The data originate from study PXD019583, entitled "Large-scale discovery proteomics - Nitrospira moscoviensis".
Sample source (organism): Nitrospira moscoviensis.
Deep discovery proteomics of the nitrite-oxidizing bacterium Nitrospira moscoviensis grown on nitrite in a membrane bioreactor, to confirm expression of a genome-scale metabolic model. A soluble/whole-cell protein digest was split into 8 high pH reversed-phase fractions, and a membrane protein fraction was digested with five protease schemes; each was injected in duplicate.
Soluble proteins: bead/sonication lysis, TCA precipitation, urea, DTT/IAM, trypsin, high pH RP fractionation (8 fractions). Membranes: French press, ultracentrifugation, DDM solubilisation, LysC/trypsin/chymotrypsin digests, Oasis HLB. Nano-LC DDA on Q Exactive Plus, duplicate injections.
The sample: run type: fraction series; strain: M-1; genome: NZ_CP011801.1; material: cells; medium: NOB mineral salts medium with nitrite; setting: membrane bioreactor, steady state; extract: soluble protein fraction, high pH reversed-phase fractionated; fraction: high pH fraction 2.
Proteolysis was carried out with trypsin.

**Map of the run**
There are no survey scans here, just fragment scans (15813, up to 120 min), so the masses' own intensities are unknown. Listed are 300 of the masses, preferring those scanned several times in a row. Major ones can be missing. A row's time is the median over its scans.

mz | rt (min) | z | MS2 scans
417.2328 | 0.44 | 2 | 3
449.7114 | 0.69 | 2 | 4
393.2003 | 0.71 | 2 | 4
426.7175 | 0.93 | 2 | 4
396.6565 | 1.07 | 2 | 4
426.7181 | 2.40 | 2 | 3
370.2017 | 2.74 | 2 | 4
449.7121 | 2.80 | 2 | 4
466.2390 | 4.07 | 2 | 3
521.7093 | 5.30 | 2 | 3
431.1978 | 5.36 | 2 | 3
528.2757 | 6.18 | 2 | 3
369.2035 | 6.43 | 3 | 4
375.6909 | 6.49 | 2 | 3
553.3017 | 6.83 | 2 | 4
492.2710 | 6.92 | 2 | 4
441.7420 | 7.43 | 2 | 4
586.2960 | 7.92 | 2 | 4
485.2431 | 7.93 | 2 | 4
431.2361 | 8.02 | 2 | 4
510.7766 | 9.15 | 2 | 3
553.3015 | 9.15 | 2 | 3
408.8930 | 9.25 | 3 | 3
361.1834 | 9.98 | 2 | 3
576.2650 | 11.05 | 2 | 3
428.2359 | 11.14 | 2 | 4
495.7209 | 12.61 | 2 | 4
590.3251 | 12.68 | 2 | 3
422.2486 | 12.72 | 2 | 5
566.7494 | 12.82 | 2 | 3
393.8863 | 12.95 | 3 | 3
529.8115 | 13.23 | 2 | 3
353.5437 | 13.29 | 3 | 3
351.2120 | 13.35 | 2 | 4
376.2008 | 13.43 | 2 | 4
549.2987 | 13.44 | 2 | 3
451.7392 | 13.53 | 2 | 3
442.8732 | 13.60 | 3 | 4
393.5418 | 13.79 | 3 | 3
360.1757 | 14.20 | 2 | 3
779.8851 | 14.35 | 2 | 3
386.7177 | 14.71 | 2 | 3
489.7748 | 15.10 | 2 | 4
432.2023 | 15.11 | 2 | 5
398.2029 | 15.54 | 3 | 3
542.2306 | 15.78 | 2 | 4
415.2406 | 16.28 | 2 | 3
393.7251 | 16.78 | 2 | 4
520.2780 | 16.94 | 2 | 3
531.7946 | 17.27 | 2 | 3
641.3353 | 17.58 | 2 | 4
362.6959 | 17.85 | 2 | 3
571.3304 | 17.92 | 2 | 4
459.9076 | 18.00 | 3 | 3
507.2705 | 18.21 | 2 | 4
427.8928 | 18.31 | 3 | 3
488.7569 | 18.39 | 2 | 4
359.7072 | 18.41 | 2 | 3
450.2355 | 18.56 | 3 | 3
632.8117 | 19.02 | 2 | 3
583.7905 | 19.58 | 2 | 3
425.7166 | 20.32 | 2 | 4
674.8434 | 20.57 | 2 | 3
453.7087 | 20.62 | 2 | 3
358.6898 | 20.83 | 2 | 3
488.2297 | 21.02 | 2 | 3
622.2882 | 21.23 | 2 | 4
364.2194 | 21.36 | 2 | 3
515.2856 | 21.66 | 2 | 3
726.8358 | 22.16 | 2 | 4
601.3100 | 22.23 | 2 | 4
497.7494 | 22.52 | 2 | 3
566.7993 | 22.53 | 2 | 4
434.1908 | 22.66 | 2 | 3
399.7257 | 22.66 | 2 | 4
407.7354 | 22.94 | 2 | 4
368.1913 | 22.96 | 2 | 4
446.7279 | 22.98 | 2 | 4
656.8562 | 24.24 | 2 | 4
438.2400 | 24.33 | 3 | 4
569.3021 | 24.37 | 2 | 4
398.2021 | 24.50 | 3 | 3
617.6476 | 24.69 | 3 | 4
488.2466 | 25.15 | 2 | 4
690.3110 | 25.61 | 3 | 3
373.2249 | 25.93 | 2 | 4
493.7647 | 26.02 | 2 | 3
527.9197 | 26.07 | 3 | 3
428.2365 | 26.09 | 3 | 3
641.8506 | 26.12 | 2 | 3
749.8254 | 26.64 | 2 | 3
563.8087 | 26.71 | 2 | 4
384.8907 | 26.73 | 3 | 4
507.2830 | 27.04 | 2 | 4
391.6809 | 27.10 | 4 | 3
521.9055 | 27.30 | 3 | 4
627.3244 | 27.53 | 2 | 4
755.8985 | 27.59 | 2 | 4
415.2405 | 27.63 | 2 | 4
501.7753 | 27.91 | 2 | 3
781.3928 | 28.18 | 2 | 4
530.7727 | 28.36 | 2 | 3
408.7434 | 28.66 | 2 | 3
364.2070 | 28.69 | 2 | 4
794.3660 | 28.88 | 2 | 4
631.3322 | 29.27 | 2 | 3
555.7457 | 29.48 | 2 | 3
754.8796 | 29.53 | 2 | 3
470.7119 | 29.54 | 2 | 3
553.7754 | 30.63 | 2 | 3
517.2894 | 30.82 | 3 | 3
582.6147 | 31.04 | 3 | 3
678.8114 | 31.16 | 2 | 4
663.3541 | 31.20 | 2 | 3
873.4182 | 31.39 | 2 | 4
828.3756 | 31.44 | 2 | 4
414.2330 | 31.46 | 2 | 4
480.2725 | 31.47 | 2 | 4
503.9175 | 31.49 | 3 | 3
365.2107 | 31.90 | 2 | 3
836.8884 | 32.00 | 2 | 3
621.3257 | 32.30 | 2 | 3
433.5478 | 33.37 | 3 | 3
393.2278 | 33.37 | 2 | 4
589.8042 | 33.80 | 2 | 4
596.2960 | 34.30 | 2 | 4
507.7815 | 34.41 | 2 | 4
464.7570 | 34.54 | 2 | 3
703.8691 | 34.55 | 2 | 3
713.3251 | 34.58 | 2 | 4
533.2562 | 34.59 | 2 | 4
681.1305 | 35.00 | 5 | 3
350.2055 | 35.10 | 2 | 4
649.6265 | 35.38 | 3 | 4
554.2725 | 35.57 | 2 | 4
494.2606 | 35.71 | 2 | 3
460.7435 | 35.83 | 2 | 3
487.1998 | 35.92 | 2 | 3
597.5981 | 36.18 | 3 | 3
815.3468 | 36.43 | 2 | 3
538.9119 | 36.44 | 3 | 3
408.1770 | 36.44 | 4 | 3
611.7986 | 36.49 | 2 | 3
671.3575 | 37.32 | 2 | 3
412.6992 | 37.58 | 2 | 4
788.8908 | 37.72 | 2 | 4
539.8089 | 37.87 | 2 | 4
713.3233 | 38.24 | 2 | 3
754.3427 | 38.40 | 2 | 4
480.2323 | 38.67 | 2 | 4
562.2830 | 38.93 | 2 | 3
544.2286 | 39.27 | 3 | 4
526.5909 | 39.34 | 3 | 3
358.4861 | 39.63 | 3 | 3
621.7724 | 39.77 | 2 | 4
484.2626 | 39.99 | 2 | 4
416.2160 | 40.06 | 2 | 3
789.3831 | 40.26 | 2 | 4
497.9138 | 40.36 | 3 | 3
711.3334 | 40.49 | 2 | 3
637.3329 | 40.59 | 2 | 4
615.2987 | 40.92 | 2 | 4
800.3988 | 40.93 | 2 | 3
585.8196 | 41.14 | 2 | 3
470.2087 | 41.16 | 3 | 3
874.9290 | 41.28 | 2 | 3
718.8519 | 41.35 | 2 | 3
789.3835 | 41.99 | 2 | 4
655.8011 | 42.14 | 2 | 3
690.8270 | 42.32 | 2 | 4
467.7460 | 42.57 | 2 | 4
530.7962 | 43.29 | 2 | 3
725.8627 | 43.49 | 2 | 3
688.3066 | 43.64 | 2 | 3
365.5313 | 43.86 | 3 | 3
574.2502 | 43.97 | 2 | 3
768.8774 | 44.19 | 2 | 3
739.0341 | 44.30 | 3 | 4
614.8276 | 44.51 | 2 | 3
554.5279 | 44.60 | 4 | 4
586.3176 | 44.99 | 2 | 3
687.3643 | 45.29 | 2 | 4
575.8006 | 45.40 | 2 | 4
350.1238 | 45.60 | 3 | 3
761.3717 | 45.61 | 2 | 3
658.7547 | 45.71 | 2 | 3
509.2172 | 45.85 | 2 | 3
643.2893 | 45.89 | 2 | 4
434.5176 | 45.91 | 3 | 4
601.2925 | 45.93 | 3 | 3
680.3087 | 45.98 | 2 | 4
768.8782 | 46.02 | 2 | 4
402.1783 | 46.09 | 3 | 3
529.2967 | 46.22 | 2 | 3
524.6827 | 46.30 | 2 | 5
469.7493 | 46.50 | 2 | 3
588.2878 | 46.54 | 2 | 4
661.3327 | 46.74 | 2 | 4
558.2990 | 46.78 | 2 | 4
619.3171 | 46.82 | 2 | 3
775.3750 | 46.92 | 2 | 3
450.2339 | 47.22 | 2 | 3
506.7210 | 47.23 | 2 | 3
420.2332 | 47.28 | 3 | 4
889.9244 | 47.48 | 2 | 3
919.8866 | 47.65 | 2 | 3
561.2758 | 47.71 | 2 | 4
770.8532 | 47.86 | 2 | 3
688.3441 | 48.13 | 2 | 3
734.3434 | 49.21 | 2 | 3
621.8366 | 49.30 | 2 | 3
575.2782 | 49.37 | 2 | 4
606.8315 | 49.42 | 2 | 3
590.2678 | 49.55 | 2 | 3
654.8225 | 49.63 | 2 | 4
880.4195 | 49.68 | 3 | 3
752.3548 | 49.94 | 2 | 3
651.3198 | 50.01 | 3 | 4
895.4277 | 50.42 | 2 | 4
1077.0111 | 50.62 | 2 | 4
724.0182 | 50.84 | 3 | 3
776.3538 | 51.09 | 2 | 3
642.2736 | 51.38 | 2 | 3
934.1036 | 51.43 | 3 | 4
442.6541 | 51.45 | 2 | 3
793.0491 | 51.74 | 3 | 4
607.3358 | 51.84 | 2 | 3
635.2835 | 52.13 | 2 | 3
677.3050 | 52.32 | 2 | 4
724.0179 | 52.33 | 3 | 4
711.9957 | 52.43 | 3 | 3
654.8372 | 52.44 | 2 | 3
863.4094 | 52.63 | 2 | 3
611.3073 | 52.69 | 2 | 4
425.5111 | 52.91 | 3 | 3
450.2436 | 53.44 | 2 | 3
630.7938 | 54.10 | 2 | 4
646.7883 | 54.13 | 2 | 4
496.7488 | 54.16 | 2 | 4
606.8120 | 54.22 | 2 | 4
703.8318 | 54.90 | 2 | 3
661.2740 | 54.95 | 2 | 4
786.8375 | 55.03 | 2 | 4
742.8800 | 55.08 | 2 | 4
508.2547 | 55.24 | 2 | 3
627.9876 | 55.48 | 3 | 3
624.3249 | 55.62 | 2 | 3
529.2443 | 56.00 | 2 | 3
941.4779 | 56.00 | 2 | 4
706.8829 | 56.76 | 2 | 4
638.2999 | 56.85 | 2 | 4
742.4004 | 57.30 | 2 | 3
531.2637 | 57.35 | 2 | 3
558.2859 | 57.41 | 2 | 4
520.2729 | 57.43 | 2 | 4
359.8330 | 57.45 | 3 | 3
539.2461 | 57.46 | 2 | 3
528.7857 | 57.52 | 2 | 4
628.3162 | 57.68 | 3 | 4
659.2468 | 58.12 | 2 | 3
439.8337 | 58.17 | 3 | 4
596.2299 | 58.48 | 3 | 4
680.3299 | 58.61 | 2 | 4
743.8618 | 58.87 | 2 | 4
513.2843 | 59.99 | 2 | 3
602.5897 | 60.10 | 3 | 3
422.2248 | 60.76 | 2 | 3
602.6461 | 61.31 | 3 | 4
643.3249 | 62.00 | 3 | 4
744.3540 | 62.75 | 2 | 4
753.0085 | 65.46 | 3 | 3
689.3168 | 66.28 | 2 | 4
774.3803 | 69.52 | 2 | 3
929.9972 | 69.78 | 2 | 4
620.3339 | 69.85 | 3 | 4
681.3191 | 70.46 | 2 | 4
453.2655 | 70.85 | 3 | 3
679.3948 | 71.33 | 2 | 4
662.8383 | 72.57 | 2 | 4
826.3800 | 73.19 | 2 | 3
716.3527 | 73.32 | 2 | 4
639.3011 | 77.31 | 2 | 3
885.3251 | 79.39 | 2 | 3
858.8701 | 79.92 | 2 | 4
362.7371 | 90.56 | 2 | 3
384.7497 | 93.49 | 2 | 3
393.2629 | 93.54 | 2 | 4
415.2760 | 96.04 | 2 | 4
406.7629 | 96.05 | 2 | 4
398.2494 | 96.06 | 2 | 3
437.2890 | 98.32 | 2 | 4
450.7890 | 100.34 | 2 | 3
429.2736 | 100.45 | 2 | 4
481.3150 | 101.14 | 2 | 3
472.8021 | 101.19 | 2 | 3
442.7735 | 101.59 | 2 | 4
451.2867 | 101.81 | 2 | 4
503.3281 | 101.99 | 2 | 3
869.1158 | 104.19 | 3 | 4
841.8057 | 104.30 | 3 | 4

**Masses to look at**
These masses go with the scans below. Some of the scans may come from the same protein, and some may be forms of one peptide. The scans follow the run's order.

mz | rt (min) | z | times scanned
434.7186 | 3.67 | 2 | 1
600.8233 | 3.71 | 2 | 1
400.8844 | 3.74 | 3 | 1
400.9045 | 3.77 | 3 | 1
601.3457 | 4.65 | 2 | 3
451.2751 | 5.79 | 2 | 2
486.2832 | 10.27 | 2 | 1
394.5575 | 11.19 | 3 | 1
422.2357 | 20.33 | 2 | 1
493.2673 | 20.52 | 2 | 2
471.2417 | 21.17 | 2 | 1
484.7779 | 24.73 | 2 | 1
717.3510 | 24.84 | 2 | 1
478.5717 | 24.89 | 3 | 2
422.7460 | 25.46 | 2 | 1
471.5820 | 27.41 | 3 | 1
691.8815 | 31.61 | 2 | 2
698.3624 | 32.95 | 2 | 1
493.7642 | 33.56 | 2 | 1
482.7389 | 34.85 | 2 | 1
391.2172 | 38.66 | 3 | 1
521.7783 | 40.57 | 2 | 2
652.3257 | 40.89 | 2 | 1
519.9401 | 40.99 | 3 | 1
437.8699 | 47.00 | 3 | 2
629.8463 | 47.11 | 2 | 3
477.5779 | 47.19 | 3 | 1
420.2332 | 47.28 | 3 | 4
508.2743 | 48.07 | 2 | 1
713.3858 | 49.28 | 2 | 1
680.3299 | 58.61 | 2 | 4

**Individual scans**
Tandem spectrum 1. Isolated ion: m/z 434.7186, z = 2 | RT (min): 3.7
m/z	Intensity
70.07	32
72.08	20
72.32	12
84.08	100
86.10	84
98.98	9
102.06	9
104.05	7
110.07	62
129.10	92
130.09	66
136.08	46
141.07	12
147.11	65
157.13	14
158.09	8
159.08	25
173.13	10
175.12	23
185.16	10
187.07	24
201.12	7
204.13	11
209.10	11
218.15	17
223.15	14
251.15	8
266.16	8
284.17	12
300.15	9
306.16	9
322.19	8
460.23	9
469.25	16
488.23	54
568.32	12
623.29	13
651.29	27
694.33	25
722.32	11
Labelled peaks: 147.11: y(1) +K; 218.15: y(2) +A; 488.23: b(4); 651.29: b(5) +Y; 722.32: b(6) +A; 129.10: y(1)-18; 130.09: y(1)-17; 201.12: y(2)-17; 460.23: a(4); 623.29: a(5); 694.33: a(6); 84.08: K-17 immonium; 102.06: E immonium; 104.05: M immonium; 136.08: Y immonium
Leading candidate: RAMEYAK
Match confidence: 0.95
From: Dihydroorotase (pyrC, A0A0K2GFT9)

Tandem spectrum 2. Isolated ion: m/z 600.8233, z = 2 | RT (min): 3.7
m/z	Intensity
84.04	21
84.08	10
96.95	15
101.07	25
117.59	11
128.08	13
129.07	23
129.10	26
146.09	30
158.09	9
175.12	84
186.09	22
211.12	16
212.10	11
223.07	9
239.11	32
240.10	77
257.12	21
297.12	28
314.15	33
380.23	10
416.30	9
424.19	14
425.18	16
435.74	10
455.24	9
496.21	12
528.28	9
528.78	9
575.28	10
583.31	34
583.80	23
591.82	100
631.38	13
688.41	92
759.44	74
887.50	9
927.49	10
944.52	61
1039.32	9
Labelled peaks: 175.12: y(1) +R; 416.30: y(3) +LK; 631.38: y(6) +GTG; 688.41: y(7) +G; 759.44: y(8) +A; 380.23: y(8)^2+; 887.50: y(9) +Q; 944.52: y(10) +G; 257.12: b(2) +QQ; 314.15: b(3) +G; 158.09: y(1)-17; 435.74: y(9)-17^2+; 927.49: y(10)-17; 528.28: y(11)-17^2+; 239.11: b(2)-18; 240.10: b(2)-17; 297.12: b(3)-17; 424.19: b(4)-18; 425.18: b(4)-17; 496.21: b(5)-17; 101.07: a(1); 591.82: p-18^2+; 129.07: internal AG; 186.09: internal QG; 84.04: Q-17 immonium; 84.08: K-17 immonium
Leading candidate: QQGQAGGTGLKR
Match confidence: 0.99
From: Putative Response regulator, CheY like (Modular protein) (NITMOv2_2469, A0A0K2GE55)

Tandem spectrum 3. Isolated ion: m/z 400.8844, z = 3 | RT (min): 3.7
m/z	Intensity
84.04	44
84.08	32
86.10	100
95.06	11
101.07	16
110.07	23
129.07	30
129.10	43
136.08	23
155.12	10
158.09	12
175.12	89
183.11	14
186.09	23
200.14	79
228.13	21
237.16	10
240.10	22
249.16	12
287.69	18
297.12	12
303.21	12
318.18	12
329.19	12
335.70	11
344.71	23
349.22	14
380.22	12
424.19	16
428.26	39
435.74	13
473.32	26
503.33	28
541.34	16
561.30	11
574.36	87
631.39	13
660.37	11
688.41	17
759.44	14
Same neutral mass as scan 2, in a different charge state and at about the same time. Recurring here: that scan's y(1), y(6), y(7), y(8) and y(8)^2+.
Labelled peaks: 175.12: y(1) +R; 303.21: y(2) +K; 473.32: y(4) +GL; 237.16: y(4)^2+; 574.36: y(5) +T; 287.69: y(5)^2+; 631.39: y(6) +G; 688.41: y(7) +G; 344.71: y(7)^2+; 759.44: y(8) +A; 380.22: y(8)^2+; 158.09: y(1)-17; 200.14: y(3)-17^2+; 335.70: y(7)-18^2+; 435.74: y(9)-17^2+; 240.10: b(2)-17; 297.12: b(3)-17; 424.19: b(4)-18; 101.07: a(1); 129.07: internal AG; 186.09: internal QG; 84.04: Q-17 immonium; 84.08: K-17 immonium; 86.10: L/I immonium
Leading candidate: QQGQAGGTGLKR
Match confidence: 0.99
From: Putative Response regulator, CheY like (Modular protein) (NITMOv2_2469, A0A0K2GE55)
Apparently also in the isolation window: RATVIVDKNGK, charge 3, m/z 400.90; its peaks: 318.18: y(3); 329.19: b(3); 428.26: b(4); 541.34: b(5); 561.30: y(5); 660.37: y(6)

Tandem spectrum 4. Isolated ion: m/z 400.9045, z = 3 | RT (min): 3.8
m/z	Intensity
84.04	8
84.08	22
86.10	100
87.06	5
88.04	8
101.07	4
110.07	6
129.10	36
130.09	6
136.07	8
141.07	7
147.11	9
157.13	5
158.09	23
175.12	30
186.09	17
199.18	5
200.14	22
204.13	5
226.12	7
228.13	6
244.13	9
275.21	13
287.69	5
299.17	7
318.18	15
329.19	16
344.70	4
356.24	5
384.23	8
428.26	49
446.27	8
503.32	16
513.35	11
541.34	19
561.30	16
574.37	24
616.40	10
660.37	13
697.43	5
Labelled peaks: 147.11: y(1) +K; 204.13: y(2) +G; 318.18: y(3) +N; 446.27: y(4) +K; 561.30: y(5) +D; 660.37: y(6) +V; 329.19: b(3) +RAT; 428.26: b(4) +V; 541.34: b(5) +I; 129.10: y(1)-18; 130.09: y(1)-17; 513.35: a(5); 244.13: internal DK; 84.08: K-17 immonium; 86.10: L/I immonium; 87.06: N immonium; 88.04: D immonium
Leading candidate: RATVIVDKNGK
Match confidence: 0.99
From: Peroxiredoxin (bcp2, A0A0K2GIB3)

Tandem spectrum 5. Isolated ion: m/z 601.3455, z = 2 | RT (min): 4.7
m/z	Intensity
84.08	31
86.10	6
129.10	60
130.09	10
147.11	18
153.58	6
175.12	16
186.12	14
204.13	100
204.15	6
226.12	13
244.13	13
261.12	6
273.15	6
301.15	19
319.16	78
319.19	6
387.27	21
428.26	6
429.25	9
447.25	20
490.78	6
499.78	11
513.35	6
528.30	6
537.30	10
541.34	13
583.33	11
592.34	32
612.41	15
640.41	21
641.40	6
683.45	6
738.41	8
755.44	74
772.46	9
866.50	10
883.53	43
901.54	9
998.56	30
Relative to scan 4, the neutral mass is about 0.98 Da heavier. Recurring here: that scan's b(4), b(5), y(1) and y(2). Shifted by that mass: scan 4's y(3) to 319.16, y(4) to 447.25.
Labelled peaks: 147.11: y(1) +K; 204.13: y(2) +G; 319.16: y(3) +N(deam); 447.25: y(4) +K; 428.26: b(4); 541.34: b(5) +I; 640.41: b(6) +V; 755.44: b(7) +D; 883.53: b(8) +K; 998.56: b(9) +N(deam); 499.78: b(9)^2+; 528.30: b(10)^2+ +G; 129.10: y(1)-18; 130.09: y(1)-17; 186.12: y(2)-18; 301.15: y(3)-18; 429.25: y(4)-18; 738.41: b(7)-17; 866.50: b(8)-17; 490.78: b(9)-18^2+; 513.35: a(5); 612.41: a(6); 592.34: p-18^2+; 244.13: internal DK; 84.08: K-17 immonium; 86.10: L/I immonium
Leading candidate: RATVIVDKN(deam)GK
Match confidence: 0.99
From: Peroxiredoxin (bcp2, A0A0K2GIB3)

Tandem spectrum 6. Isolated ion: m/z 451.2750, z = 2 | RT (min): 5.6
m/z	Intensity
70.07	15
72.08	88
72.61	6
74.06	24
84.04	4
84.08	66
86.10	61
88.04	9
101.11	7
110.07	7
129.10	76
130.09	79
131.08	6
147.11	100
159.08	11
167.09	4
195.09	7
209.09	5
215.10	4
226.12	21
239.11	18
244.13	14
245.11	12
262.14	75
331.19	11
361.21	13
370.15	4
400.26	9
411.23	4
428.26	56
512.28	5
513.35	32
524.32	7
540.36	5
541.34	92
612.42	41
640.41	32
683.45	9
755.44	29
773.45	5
Against scan 4, the neutral mass is about 299.16 Da lighter. Shared peaks include that scan's b(4), b(5) and y(1). Moved by the same mass: that scan's y(5) to 262.14 (y(2) here), y(6) to 361.21 (y(3) here).
Labelled peaks: 147.11: y(1) +K; 262.14: y(2) +D; 361.21: y(3) +V; 428.26: b(4); 541.34: b(5) +I; 640.41: b(6) +V; 755.44: b(7) +D; 129.10: y(1)-18; 130.09: y(1)-17; 244.13: y(2)-18; 245.11: y(2)-17; 411.23: b(4)-17; 524.32: b(5)-17; 400.26: a(4); 513.35: a(5); 612.42: a(6); 215.10: internal VD; 72.08: V immonium; 74.06: T immonium; 84.08: K-17 immonium; 86.10: L/I immonium; 88.04: D immonium; 101.11: K immonium
Leading candidate: RATVIVDK
Match confidence: 0.99
From: Peroxiredoxin (bcp2, A0A0K2GIB3)

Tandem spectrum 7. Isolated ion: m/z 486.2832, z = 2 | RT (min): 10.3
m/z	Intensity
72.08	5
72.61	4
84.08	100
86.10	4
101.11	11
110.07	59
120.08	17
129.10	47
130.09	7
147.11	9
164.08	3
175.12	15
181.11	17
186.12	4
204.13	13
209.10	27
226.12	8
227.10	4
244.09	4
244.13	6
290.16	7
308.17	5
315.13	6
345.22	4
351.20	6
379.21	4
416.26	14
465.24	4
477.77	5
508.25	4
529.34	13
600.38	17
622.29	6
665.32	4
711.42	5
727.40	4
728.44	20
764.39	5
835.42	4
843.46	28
Labelled peaks: 175.12: y(1) +R; 345.22: y(3) +AV; 416.26: y(4) +A; 529.34: y(5) +L; 600.38: y(6) +A; 728.44: y(7) +Q; 843.46: y(8) +D; 244.13: b(2) +KD; 711.42: y(7)-17; 226.12: b(2)-18; 227.10: b(2)-17; 101.11: a(1); 477.77: p-17^2+; 315.13: internal DQA; 72.08: V immonium; 84.08: K-17 immonium; 86.10: L/I immonium
Leading candidate: KDQALAAVR
Match confidence: 0.99
From: Uncharacterized protein (NITMOv2_0848, A0A0K2G8J3)
Apparently also in the isolation window: HAVAENFGK, charge 2, m/z 486.75; its peaks: 147.11: y(1); 204.13: y(2); 209.10: b(2); 308.17: b(3); 351.20: y(3); 379.21: b(4); 465.24: y(4); 508.25: b(5); 622.29: b(6); 764.39: y(7)

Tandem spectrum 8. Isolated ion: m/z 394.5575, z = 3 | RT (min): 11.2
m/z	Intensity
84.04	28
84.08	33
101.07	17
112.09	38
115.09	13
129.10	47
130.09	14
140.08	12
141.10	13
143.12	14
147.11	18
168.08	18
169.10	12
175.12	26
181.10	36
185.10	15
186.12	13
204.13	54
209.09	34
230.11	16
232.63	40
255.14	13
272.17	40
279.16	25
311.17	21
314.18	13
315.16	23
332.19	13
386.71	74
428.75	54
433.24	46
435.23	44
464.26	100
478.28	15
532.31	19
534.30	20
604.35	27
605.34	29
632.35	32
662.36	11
Labelled peaks: 147.11: y(1) +K; 204.13: y(2) +G; 332.19: y(3) +Q; 433.24: y(4) +T; 532.31: y(5) +V; 428.75: y(8)^2+ +RPA; 478.28: y(9)^2+ +V; 129.10: y(1)-18; 130.09: y(1)-17; 186.12: y(2)-18; 314.18: y(3)-18; 315.16: y(3)-17; 209.09: b(2)-18; 464.26: b(4)-18; 232.63: b(4)-18^2+; 632.35: b(6)-18; 141.10: internal PA-28; 169.10: internal PA; 230.11: internal TQ; 84.04: E-18 immonium; 84.08: K-17 immonium; 101.07: Q immonium; 112.09: R-17 immonium
Leading candidate: EPVRPAVTQGK
Match confidence: 0.99
From: Acetolactate synthase small subunit (ilvH, A0A0K2G8V2)

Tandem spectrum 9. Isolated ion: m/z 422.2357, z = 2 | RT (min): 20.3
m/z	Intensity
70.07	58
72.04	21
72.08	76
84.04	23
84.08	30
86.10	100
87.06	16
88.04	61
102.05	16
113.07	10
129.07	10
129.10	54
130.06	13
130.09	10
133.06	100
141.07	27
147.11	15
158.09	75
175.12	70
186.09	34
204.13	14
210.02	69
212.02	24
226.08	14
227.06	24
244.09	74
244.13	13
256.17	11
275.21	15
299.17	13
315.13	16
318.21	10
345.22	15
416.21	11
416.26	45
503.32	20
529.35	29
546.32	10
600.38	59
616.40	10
Against scan 7, the neutral mass is about 128.10 Da lighter. The peaks in common include scan 7's y(1), y(3), y(4), y(5) and y(6).
Labelled peaks: 175.12: y(1) +R; 345.22: y(3) +AV; 416.26: y(4) +A; 529.35: y(5) +L; 600.38: y(6) +A; 244.09: b(2) +DQ; 315.13: b(3) +A; 158.09: y(1)-17; 226.08: b(2)-18; 227.06: b(2)-17; 88.04: a(1); 256.17: internal ALA; 72.08: V immonium; 84.04: Q-17 immonium; 86.10: L/I immonium
Leading candidate: DQALAAVR
Match confidence: 0.99
From: Uncharacterized protein (NITMOv2_0848, A0A0K2G8J3)

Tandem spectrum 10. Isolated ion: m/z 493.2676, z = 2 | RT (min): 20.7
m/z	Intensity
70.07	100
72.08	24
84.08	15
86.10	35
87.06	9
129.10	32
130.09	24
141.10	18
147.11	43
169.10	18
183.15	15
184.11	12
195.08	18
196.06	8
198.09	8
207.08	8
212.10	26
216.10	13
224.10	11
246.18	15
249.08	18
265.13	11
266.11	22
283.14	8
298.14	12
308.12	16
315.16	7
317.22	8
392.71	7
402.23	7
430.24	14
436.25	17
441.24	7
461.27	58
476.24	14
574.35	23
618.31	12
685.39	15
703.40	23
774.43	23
Labelled peaks: 147.11: y(1) +K; 246.18: y(2) +V; 317.22: y(3) +A; 461.27: y(5) +GS; 574.35: y(6) +I; 703.40: y(7) +E; 774.43: y(8) +A; 436.25: y(9)^2+ +P; 212.10: b(2) +NP; 283.14: b(3) +A; 129.10: y(1)-18; 130.09: y(1)-17; 685.39: y(7)-18; 195.08: b(2)-17; 265.13: b(3)-18; 266.11: b(3)-17; 87.06: a(1); 184.11: a(2); 141.10: internal PA-28; 169.10: internal PA; 198.09: internal GSA-18; 216.10: internal GSA; 298.14: internal PAE; 315.16: internal GSAV; 70.07: P immonium; 72.08: V immonium; 84.08: K-17 immonium; 86.10: L/I immonium
Leading candidate: NPAEIGSAVK
Match confidence: 0.99
From: Succinate--CoA ligase [ADP-forming] subunit alpha (sucD, A0A0K2G850)

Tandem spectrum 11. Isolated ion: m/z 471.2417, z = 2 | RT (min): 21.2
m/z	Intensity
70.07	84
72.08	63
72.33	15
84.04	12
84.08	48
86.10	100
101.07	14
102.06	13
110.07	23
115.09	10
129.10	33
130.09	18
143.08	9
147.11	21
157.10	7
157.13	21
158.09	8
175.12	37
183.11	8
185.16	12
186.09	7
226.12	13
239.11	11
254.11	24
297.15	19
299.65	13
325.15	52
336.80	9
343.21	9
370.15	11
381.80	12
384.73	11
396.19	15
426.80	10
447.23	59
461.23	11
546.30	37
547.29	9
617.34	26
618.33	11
Labelled peaks: 175.12: y(1) +R; 447.23: y(4) +GQS; 546.30: y(5) +V; 617.34: y(6) +A; 254.11: b(3) +(pyro)-QAA; 325.15: b(4) +A; 396.19: b(5) +A; 158.09: y(1)-17; 84.04: a(1); 226.12: a(3); 297.15: a(4); 72.08: V immonium; 101.07: Q immonium
Leading candidate: (pyro)-QAAAAVGQSR
Match confidence: 0.99
From: Glutamate 5-kinase (proB, A0A0K2G8X7)

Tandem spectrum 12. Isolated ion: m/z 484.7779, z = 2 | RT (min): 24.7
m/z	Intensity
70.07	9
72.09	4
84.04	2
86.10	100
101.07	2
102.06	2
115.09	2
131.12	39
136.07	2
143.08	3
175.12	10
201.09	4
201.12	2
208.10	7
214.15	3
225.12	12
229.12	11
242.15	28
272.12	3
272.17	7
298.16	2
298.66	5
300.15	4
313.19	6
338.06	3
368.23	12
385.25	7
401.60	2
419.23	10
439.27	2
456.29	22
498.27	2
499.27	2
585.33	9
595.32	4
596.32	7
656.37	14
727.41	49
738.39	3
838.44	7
Labelled peaks: 175.12: y(1) +R; 385.25: y(3) +PL; 456.29: y(4) +A; 585.33: y(5) +E; 656.37: y(6) +A; 727.41: y(7) +A; 242.15: b(2) +LQ; 313.19: b(3) +A; 368.23: y(3)-17; 439.27: y(4)-17; 838.44: y(8)-17; 419.23: y(8)-18^2+; 225.12: b(2)-17; 214.15: a(2); 115.09: internal AA-28; 143.08: internal AA; 201.09: internal AE; 272.12: internal AAE; 70.07: P immonium; 84.04: E-18 immonium; 86.10: L/I immonium; 101.07: Q immonium; 102.06: E immonium
Leading candidate: LQAAEAPLR
Match confidence: 0.99
From: Uncharacterized protein (NITMOv2_0848, A0A0K2G8J3)

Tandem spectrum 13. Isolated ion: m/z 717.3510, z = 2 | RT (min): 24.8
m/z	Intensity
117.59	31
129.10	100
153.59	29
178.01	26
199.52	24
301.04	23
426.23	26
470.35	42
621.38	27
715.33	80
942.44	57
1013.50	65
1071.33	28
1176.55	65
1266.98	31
Labelled peaks: 715.33: y(6); 1013.50: y(10); 1176.55: y(11) +Y
Leading candidate: KEYAGGLPEENAR
Match confidence: 0.90
From: Anthranilate phosphoribosyltransferase (trpD, A0A0K2GCM4)

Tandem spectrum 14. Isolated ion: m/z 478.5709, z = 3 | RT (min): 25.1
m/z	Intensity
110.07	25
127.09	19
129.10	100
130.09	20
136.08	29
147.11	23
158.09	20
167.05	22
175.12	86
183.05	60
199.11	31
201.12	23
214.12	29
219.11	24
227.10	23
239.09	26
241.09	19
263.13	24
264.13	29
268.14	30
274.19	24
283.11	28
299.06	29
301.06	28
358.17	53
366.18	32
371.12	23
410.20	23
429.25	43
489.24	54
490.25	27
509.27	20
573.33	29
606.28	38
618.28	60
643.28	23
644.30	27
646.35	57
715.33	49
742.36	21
Labelled peaks: 175.12: y(1) +R; 489.24: y(4) +ENA; 618.28: y(5) +E; 715.33: y(6) +P; 358.17: y(6)^2+; 606.28: b(6); 158.09: y(1)-17; 644.30: y(12)-18^2+; 136.08: Y immonium
Leading candidate: KEYAGGLPEENAR
Match confidence: 0.90
From: Anthranilate phosphoribosyltransferase (trpD, A0A0K2GCM4)

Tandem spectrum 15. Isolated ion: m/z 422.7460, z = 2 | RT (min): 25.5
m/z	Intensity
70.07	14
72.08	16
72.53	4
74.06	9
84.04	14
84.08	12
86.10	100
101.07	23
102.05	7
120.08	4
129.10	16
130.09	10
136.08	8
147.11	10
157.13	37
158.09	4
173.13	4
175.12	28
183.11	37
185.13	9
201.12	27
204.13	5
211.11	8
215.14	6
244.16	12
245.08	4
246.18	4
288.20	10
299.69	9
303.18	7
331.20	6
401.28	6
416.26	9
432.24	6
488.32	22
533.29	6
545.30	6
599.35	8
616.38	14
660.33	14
Labelled peaks: 175.12: y(1) +R; 288.20: y(2) +I; 401.28: y(3) +L; 488.32: y(4) +S; 616.38: y(5) +Q; 158.09: y(1)-17; 599.35: y(5)-17; 299.69: y(5)-18^2+; 211.11: b(2)-18; 102.05: a(1); 201.12: a(2); 72.08: V immonium; 84.04: E-18 immonium; 86.10: L/I immonium; 101.07: Q immonium
Leading candidate: EVQSLIR
Match confidence: 0.95
From: DUF4340 domain-containing protein (NITMOv2_1172, A0A0K2G9H5)
Apparently also in the isolation window: ALDELGAR, charge 2, m/z 422.73; its peaks: 185.13: b(2); 303.18: y(3); 416.26: y(4); 545.30: y(5); 660.33: y(6)

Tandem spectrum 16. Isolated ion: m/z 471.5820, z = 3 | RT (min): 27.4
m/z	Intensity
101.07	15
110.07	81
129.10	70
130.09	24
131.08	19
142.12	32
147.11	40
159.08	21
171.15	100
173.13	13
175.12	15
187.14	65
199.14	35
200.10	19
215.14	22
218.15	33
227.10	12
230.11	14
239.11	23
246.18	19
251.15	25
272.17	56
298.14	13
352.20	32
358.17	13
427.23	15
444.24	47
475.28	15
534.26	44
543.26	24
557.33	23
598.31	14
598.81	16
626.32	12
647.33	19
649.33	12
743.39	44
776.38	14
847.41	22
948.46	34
Labelled peaks: 147.11: y(1) +K; 246.18: y(2) +V; 475.28: y(4) +QT; 647.33: y(6) +GD; 776.38: y(7) +E; 847.41: y(8) +A; 948.46: y(9) +T; 543.26: y(10)^2+ +H; 215.14: b(2) +IT; 129.10: y(1)-18; 130.09: y(1)-17; 534.26: y(10)-18^2+; 187.14: a(2); 352.20: internal TLH; 101.07: Q immonium; 110.07: H immonium
Leading candidate: ITLHTAEGDQTVK
Match confidence: 0.99
From: DUF4340 domain-containing protein (NITMOv2_1172, A0A0K2G9H5)

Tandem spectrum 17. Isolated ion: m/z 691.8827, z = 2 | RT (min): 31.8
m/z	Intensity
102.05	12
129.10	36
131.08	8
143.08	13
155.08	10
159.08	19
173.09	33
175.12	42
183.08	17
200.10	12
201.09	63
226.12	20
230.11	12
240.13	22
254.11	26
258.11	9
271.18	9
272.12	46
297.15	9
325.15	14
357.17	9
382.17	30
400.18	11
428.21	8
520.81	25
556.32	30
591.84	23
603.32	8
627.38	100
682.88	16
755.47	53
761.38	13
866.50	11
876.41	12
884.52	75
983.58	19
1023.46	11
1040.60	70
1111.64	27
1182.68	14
Labelled peaks: 175.12: y(1) +R; 627.38: y(5); 755.47: y(6) +K; 884.52: y(7) +E; 983.58: y(8) +V; 1040.60: y(9) +G; 520.81: y(9)^2+; 1111.64: y(10) +A; 556.32: y(10)^2+; 1182.68: y(11) +A; 591.84: y(11)^2+; 201.09: b(2) +EA; 272.12: b(3) +A; 400.18: b(5) +AG; 866.50: y(7)-18; 183.08: b(2)-18; 254.11: b(3)-18; 325.15: b(4)-18; 382.17: b(5)-18; 102.05: a(1); 173.09: a(2); 682.88: p-18^2+; 143.08: internal AA; 200.10: internal AAG; 357.17: internal AGVE
Leading candidate: EAAAGVEKPLLER
Match confidence: 0.99
From: Uncharacterized protein (NITMOv2_0848, A0A0K2G8J3)

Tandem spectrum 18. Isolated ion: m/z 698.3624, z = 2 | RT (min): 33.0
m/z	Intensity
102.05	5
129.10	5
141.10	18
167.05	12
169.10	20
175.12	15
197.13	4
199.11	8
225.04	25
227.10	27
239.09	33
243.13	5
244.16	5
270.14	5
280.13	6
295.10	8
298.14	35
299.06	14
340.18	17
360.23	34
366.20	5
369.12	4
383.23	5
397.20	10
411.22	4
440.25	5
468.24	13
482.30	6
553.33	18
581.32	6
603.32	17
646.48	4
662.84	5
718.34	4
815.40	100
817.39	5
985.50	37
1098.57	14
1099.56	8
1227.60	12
Labelled peaks: 175.12: y(1) +R; 360.23: y(3) +GK; 603.32: y(5) +QD; 718.34: y(6) +D; 815.40: y(7) +P; 985.50: y(9) +GI; 1098.57: y(10) +L; 662.84: y(12)^2+ +PE; 169.10: b(2) +AP; 298.14: b(3) +E; 411.22: b(4) +L; 468.24: b(5) +G; 581.32: b(6) +I; 280.13: b(3)-18; 141.10: a(2); 270.14: a(3); 383.23: a(4); 440.25: a(5); 553.33: a(6); 199.11: internal PE-28; 227.10: internal PE; 243.13: internal EL; 340.18: internal PEL; 397.20: internal PELG; 102.05: E immonium
Leading candidate: APELGIPDQDGKR
Match confidence: 0.99
From: thioredoxin-dependent peroxiredoxin (bcp, A0A0K2GAH9)

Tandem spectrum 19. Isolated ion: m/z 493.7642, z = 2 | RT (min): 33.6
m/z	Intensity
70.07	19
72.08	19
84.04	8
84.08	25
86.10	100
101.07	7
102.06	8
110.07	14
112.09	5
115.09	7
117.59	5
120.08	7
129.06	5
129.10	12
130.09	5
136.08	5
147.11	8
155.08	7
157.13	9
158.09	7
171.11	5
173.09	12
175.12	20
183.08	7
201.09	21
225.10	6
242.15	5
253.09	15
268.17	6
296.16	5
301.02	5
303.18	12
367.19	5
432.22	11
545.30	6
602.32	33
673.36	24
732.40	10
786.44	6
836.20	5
Labelled peaks: 175.12: y(1) +R; 303.18: y(3) +GA; 432.22: y(4) +E; 545.30: y(5) +L; 602.32: y(6) +G; 673.36: y(7) +A; 786.44: y(8) +L; 201.09: b(2) +EA; 158.09: y(1)-17; 183.08: b(2)-18; 296.16: b(3)-18; 367.19: b(4)-18; 102.06: a(1); 173.09: a(2); 101.07: internal AG-28; 129.06: internal AG; 171.11: internal GL; 242.15: internal LAG; 84.04: E-18 immonium; 86.10: L/I immonium; 112.09: R-17 immonium
Leading candidate: EALAGLEGAR
Match confidence: 0.99
From: Putative chemiosmotic efflux system B protein C (NITMOv2_1929, A0A0K2GBM1)

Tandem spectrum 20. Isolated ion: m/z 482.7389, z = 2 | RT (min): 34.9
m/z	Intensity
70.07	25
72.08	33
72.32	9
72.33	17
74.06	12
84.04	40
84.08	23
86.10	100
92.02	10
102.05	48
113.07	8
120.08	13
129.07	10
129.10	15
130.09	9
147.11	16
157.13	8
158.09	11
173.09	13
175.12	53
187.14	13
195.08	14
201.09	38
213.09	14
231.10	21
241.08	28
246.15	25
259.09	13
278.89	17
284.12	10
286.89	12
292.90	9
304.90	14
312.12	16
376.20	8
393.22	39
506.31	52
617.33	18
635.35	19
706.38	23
Labelled peaks: 175.12: y(1) +R; 246.15: y(2) +A; 393.22: y(3) +F; 506.31: y(4) +L; 635.35: y(5) +E; 706.38: y(6) +A; 259.09: b(2) +EE; 158.09: y(1)-17; 376.20: y(3)-17; 617.33: y(5)-18; 241.08: b(2)-18; 312.12: b(3)-18; 102.05: a(1); 231.10: a(2); 173.09: internal EA-28; 201.09: internal EA; 84.04: E-18 immonium; 86.10: L/I immonium; 120.08: F immonium
Leading candidate: EEAELFAR
Match confidence: 0.99
From: YciI-like protein (NITMOv2_0817, A0A0K2G9H3)

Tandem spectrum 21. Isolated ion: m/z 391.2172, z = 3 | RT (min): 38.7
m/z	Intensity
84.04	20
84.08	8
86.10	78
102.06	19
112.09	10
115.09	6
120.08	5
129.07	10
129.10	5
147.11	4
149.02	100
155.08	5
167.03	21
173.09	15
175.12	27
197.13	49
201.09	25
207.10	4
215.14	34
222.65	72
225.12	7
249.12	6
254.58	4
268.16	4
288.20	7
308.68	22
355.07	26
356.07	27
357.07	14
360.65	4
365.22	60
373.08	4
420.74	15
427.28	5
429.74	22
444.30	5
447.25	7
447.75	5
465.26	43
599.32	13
Labelled peaks: 175.12: y(1) +R; 444.30: y(3) +LR; 222.65: y(3)^2+; 308.68: y(5)^2+ +GD; 365.22: y(6)^2+ +I; 429.74: y(7)^2+ +E; 465.26: y(8)^2+ +A; 427.28: y(3)-17; 599.32: y(5)-17; 420.74: y(7)-18^2+; 225.12: b(2)-18; 102.06: a(1); 215.14: a(2); 173.09: internal AE-28; 201.09: internal AE; 84.04: E-18 immonium; 86.10: L/I immonium; 112.09: R-17 immonium
Leading candidate: ELAEIGDLRR
Match confidence: 0.99
From: Dihydroorotase (pyrC, A0A0K2GFT9)

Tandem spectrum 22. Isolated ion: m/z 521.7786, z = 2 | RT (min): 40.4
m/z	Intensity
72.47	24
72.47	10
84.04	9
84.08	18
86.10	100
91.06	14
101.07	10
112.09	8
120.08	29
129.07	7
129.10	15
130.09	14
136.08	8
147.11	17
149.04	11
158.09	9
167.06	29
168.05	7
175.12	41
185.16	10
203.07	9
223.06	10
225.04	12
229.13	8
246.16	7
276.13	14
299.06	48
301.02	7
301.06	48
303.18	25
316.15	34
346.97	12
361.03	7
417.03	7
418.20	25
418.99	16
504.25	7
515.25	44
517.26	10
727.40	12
Labelled peaks: 175.12: y(1) +R; 246.16: y(2) +A; 303.18: y(3) +G; 418.20: y(4) +N(deam); 515.25: y(5) +P; 727.40: y(7) +VL; 203.07: b(2) +SD; 316.15: b(3) +L; 158.09: y(1)-17; 229.13: y(2)-17; 101.07: internal GA-28; 129.07: internal GA; 86.10: L/I immonium; 112.09: R-17 immonium
Leading candidate: SDLVLPN(deam)GAR
Match confidence: 0.99
From: Pup deamidase/depupylase (dop, A0A0K2G8D5)

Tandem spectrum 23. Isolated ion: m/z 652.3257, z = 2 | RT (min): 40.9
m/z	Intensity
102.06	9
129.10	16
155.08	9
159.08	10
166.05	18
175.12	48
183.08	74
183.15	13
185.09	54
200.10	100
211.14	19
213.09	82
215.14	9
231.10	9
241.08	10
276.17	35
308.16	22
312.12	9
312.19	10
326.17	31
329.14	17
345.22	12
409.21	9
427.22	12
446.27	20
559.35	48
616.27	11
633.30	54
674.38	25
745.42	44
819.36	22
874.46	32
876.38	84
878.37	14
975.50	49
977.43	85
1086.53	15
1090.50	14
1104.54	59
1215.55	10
Labelled peaks: 175.12: y(1) +R; 345.22: y(3) +GL; 446.27: y(4) +T; 559.35: y(5) +L; 674.38: y(6) +D; 745.42: y(7) +A; 874.46: y(8) +E; 975.50: y(9) +T; 1104.54: y(10) +E; 200.10: b(2) +AQ; 329.14: b(3) +E; 183.08: b(2)-17; 312.12: b(3)-17; 159.08: internal TG; 215.14: internal LT; 231.10: internal ET; 102.06: E immonium
Leading candidate: AQETEADLTGLR
Match confidence: 0.99
From: Putative Peptidase, family M48 (NITMOv2_4560, A0A0K2GJA6)
Apparently also in the isolation window: DPLTGGEPMETR, charge 2, m/z 651.80; its peaks: 213.09: b(2); 276.17: y(2); 326.17: b(3); 427.22: b(4); 633.30: y(5); 819.36: y(7); 876.38: y(8); 977.43: y(9)

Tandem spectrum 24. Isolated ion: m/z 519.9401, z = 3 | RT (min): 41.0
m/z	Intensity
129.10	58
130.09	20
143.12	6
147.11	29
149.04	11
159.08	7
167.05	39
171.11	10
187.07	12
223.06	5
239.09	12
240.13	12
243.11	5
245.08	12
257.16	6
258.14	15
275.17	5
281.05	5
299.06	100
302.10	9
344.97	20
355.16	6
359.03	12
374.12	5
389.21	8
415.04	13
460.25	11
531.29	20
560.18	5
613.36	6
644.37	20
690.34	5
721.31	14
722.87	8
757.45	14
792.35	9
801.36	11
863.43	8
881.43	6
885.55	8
Labelled peaks: 147.11: y(1) +K; 275.17: y(2) +Q; 389.21: y(3) +N; 460.25: y(4) +A; 531.29: y(5) +A; 644.37: y(6) +L; 757.45: y(7) +I; 885.55: y(8) +K; 722.87: y(13)^2+; 171.11: b(2) +IG; 801.36: b(7); 129.10: y(1)-18; 130.09: y(1)-17; 257.16: y(2)-18; 258.14: y(2)-17; 143.12: a(2); 302.10: internal GED; 374.12: internal EDE
Leading candidate: IGEDEEKILAANQK
Match confidence: 0.99
From: Gamma-glutamyl phosphate reductase (proA, A0A0K2GAX5)

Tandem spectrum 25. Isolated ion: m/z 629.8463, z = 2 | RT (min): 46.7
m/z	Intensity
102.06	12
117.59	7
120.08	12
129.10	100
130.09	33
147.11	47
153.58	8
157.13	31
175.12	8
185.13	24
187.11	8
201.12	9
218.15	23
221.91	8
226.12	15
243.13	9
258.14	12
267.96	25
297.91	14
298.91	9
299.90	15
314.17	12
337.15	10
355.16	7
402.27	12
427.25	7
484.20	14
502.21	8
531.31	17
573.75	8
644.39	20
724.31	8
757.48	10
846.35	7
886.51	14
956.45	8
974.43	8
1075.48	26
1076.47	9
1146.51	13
Labelled peaks: 147.11: y(1) +K; 218.15: y(2) +A; 402.27: y(4) +AL; 531.31: y(5) +E; 644.39: y(6) +L; 757.48: y(7) +I; 886.51: y(8) +E; 502.21: b(4); 129.10: y(1)-18; 130.09: y(1)-17; 201.12: y(2)-17; 355.16: b(3)-18; 484.20: b(4)-18; 102.06: a(1); 314.17: internal LEA; 427.25: internal ILEA
Leading candidate: EDKEILEALAK
Match confidence: 0.99
From: Peroxiredoxin (bcp2, A0A0K2GIB3)

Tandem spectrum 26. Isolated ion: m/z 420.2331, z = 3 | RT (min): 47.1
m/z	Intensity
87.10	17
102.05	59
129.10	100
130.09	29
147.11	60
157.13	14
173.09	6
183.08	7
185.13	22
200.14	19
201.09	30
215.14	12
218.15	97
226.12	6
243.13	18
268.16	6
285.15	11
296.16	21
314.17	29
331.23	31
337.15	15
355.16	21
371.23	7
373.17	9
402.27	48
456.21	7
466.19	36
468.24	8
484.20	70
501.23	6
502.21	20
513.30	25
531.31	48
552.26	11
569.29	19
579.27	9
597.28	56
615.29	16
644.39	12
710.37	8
Same neutral mass as scan 25, in a different charge state and at about the same time. The peaks in common include that scan's b(4), y(1), y(2), y(4), y(5) and y(6).
Labelled peaks: 147.11: y(1) +K; 218.15: y(2) +A; 331.23: y(3) +L; 402.27: y(4) +A; 531.31: y(5) +E; 644.39: y(6) +L; 373.17: b(3) +EDK; 502.21: b(4) +E; 615.29: b(5) +I; 129.10: y(1)-18; 130.09: y(1)-17; 200.14: y(2)-18; 513.30: y(5)-18; 355.16: b(3)-18; 484.20: b(4)-18; 597.28: b(5)-18; 710.37: b(6)-18; 102.05: a(1); 157.13: internal AL-28; 173.09: internal EA-28; 183.08: internal EA-18; 185.13: internal AL; 201.09: internal EA; 215.14: internal EI-28; 243.13: internal EI; 296.16: internal LEA-18; 314.17: internal LEA; 371.23: internal KEI
Leading candidate: EDKEILEALAK
Match confidence: 0.99
From: Peroxiredoxin (bcp2, A0A0K2GIB3)

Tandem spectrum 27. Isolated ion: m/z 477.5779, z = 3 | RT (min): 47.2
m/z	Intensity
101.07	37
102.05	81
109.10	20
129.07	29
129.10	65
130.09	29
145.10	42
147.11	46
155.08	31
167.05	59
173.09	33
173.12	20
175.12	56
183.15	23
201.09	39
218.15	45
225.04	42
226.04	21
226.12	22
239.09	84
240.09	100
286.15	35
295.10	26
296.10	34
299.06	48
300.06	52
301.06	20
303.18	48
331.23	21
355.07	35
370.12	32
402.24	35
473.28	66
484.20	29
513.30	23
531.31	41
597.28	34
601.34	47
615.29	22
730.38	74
Labelled peaks: 175.12: y(1) +R; 303.18: y(2) +Q; 402.24: y(3) +V; 473.28: y(4) +A; 601.34: y(5) +Q; 730.38: y(6) +E; 173.09: b(2) +AT; 286.15: y(2)-17; 155.08: b(2)-18; 226.12: b(3)-18; 484.20: b(5)-17; 145.10: a(2); 101.07: Q immonium; 102.05: E immonium
Leading candidate: ATAEQTVEQAVQR
Match confidence: 0.99
From: Putative Response regulator, CheY like (Modular protein) (NITMOv2_2469, A0A0K2GE55)

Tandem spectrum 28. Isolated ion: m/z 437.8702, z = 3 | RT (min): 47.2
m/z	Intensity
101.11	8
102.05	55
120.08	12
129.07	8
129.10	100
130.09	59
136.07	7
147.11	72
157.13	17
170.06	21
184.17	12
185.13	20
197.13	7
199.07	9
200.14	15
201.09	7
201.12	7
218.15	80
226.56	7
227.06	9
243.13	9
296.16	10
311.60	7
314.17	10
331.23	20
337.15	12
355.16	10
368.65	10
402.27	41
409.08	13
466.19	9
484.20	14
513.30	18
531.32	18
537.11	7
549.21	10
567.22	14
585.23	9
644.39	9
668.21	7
Compared with scan 25, this peptide measures about 52.91 Da heavier. Recurring here: scan 25's y(1), y(2), y(4), y(5) and y(6).
Labelled peaks: 147.11: y(1) +K; 218.15: y(2) +A; 331.23: y(3) +L; 402.27: y(4) +A; 531.32: y(5) +E; 644.39: y(6) +L; 668.21: b(5); 129.10: y(1)-18; 130.09: y(1)-17; 200.14: y(2)-18; 201.12: y(2)-17; 513.30: y(5)-18; 537.11: b(4)-18; 157.13: internal AL-28; 185.13: internal AL; 201.09: internal EA; 243.13: internal EI; 296.16: internal LEA-18; 314.17: internal LEA; 101.11: K immonium; 102.05: E immonium
Leading candidate: EDKEILEALAK and an iron(III) ion in place of three protons (+52.911 Da), position not fixed by the fragments
Match confidence: 0.90
From: Peroxiredoxin (bcp2, A0A0K2GIB3)

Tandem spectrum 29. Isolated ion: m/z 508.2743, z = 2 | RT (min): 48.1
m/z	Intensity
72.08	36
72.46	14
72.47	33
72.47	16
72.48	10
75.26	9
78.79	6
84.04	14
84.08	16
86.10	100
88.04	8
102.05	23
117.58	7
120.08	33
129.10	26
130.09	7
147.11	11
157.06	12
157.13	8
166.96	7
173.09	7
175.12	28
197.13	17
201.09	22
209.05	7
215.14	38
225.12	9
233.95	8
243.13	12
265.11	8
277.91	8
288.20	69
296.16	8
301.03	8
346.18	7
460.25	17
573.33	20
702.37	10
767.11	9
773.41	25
Labelled peaks: 175.12: y(1) +R; 288.20: y(2) +L; 460.25: y(4) +GD; 573.33: y(5) +I; 702.37: y(6) +E; 773.41: y(7) +A; 243.13: b(2) +EL; 225.12: b(2)-18; 296.16: b(3)-18; 102.05: a(1); 215.14: a(2); 173.09: internal AE-28; 201.09: internal AE; 84.04: E-18 immonium; 86.10: L/I immonium; 88.04: D immonium
Leading candidate: ELAEIGDLR
Match confidence: 0.99
From: Dihydroorotase (pyrC, A0A0K2GFT9)

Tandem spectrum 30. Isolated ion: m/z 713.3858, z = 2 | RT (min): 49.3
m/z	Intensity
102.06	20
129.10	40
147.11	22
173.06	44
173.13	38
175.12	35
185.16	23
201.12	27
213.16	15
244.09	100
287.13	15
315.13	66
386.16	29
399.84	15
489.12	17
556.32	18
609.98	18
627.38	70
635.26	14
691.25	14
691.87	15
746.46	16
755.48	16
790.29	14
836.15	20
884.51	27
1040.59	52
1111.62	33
Relative to scan 17, the neutral mass is about 43.01 Da heavier. The peaks in common include scan 17's y(1), y(5), y(6), y(7), y(9), y(10) and y(10)^2+. Shifted by that mass: scan 17's b(2) to 244.09, b(3) to 315.13.
Labelled peaks: 175.12: y(1) +R; 627.38: y(5); 755.48: y(6) +K; 884.51: y(7) +E; 1040.59: y(9) +GV; 1111.62: y(10) +A; 556.32: y(10)^2+; 173.06: b(1) +(carb)-E; 244.09: b(2) +A; 315.13: b(3) +A; 386.16: b(4) +A; 287.13: a(3); 102.06: E immonium
Leading candidate: (carb)-EAAAGVEKPLLER
Match confidence: 0.90
From: Uncharacterized protein (NITMOv2_0848, A0A0K2G8J3)

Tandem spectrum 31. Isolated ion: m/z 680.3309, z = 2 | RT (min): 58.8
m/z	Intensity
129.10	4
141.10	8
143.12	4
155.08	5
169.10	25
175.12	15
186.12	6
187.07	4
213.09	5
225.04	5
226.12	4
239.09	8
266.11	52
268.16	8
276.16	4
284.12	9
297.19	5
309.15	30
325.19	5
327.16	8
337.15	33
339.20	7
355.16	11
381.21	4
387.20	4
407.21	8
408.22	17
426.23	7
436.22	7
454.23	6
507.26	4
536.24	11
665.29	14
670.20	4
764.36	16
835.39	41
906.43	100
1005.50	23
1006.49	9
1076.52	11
Labelled peaks: 175.12: y(1) +R; 276.16: y(2) +T; 407.21: y(3) +M; 536.24: y(4) +E; 665.29: y(5) +E; 764.36: y(6) +V; 835.39: y(7) +A; 906.43: y(8) +A; 1005.50: y(9) +V; 1076.52: y(10) +A; 187.07: b(2) +EG; 284.12: b(3) +P; 355.16: b(4) +A; 454.23: b(5) +V; 266.11: b(3)-18; 337.15: b(4)-18; 436.22: b(5)-18; 507.26: b(6)-18; 327.16: a(4); 426.23: a(5); 141.10: internal PA-28; 155.08: internal GP; 169.10: internal PA; 226.12: internal GPA; 268.16: internal PAV; 325.19: internal GPAV; 339.20: internal PAVA
Leading candidate: EGPAVAAVEEMTR
Match confidence: 0.99
From: Putative Peptidase, family M48 (NITMOv2_4560, A0A0K2GJA6)

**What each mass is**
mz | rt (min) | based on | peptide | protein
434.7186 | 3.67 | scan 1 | RAMEYAK | pyrC
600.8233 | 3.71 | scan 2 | QQGQAGGTGLKR | Putative Response regulator, CheY like (Modular protein) (A0A0K2GE55)
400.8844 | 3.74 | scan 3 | QQGQAGGTGLKR | Putative Response regulator, CheY like (Modular protein) (A0A0K2GE55)
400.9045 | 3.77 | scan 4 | RATVIVDKNGK | bcp2
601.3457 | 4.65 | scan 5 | RATVIVDKN(deam)GK | bcp2
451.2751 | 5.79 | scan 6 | RATVIVDK | bcp2
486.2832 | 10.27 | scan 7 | KDQALAAVR | Uncharacterized protein (A0A0K2G8J3)
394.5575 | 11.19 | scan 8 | EPVRPAVTQGK | ilvH
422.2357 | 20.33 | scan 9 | DQALAAVR | Uncharacterized protein (A0A0K2G8J3)
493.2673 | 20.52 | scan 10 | NPAEIGSAVK | sucD
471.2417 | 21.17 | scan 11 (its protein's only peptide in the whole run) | (pyro)-QAAAAVGQSR | proB (rests on one peptide)
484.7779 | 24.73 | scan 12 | LQAAEAPLR | Uncharacterized protein (A0A0K2G8J3)
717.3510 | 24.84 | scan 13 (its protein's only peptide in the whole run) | KEYAGGLPEENAR | trpD (rests on one peptide)
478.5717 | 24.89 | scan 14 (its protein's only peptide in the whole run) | KEYAGGLPEENAR | trpD (rests on one peptide)
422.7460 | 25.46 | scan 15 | EVQSLIR | DUF4340 domain-containing protein (A0A0K2G9H5)
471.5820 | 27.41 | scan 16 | ITLHTAEGDQTVK | DUF4340 domain-containing protein (A0A0K2G9H5)
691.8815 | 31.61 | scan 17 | EAAAGVEKPLLER | Uncharacterized protein (A0A0K2G8J3)
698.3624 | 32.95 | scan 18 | APELGIPDQDGKR | bcp
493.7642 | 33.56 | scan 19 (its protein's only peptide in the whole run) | EALAGLEGAR | Putative chemiosmotic efflux system B protein C (A0A0K2GBM1) (rests on one peptide)
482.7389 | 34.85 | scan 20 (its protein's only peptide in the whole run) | EEAELFAR | YciI-like protein (A0A0K2G9H3) (rests on one peptide)
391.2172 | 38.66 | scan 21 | ELAEIGDLRR | pyrC
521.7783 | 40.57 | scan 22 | SDLVLPN(deam)GAR | dop
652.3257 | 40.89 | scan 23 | AQETEADLTGLR | Putative Peptidase, family M48 (A0A0K2GJA6)
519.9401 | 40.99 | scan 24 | IGEDEEKILAANQK | proA
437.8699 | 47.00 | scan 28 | EDKEILEALAK and an iron(III) ion in place of three protons (+52.911 Da), position not fixed by the fragments | bcp2
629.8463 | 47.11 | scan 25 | EDKEILEALAK | bcp2
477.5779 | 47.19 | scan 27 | ATAEQTVEQAVQR | Putative Response regulator, CheY like (Modular protein) (A0A0K2GE55)
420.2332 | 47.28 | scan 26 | EDKEILEALAK | bcp2
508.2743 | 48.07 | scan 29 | ELAEIGDLR | pyrC
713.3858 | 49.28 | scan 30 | (carb)-EAAAGVEKPLLER | Uncharacterized protein (A0A0K2G8J3)
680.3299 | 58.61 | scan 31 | EGPAVAAVEEMTR | Putative Peptidase, family M48 (A0A0K2GJA6)

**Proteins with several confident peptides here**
- Scans 1, 21 and 29: 3 peptides of Dihydroorotase (pyrC, A0A0K2GFT9). These scans cover residues 134-143 and 164-170 of its 428 residues.
- Scans 2, 3 and 27: 2 peptides of Putative Response regulator, CheY like (Modular protein) (NITMOv2_2469, A0A0K2GE55). These scans cover residues 123-134 and 342-354 of its 382 residues.
- Scans 4, 5, 6, 25, 26 and 28: 3 peptides of Peroxiredoxin (bcp2, A0A0K2GIB3). These scans cover residues 120-130 and 144-154 of its 156 residues.
- Scans 7, 9, 12, 17 and 30: 4 peptides of Uncharacterized protein (NITMOv2_0848, A0A0K2G8J3). These scans cover residues 32-40, 166-178 and 187-195 of its 257 residues.
- Scans 15 and 16: 2 peptides of DUF4340 domain-containing protein (NITMOv2_1172, A0A0K2G9H5). These scans cover residues 85-91 and 262-274 of its 457 residues.
- Scans 23 and 31: 2 peptides of Putative Peptidase, family M48 (NITMOv2_4560, A0A0K2GJA6). These scans cover residues 169-181 and 289-300 of its 377 residues.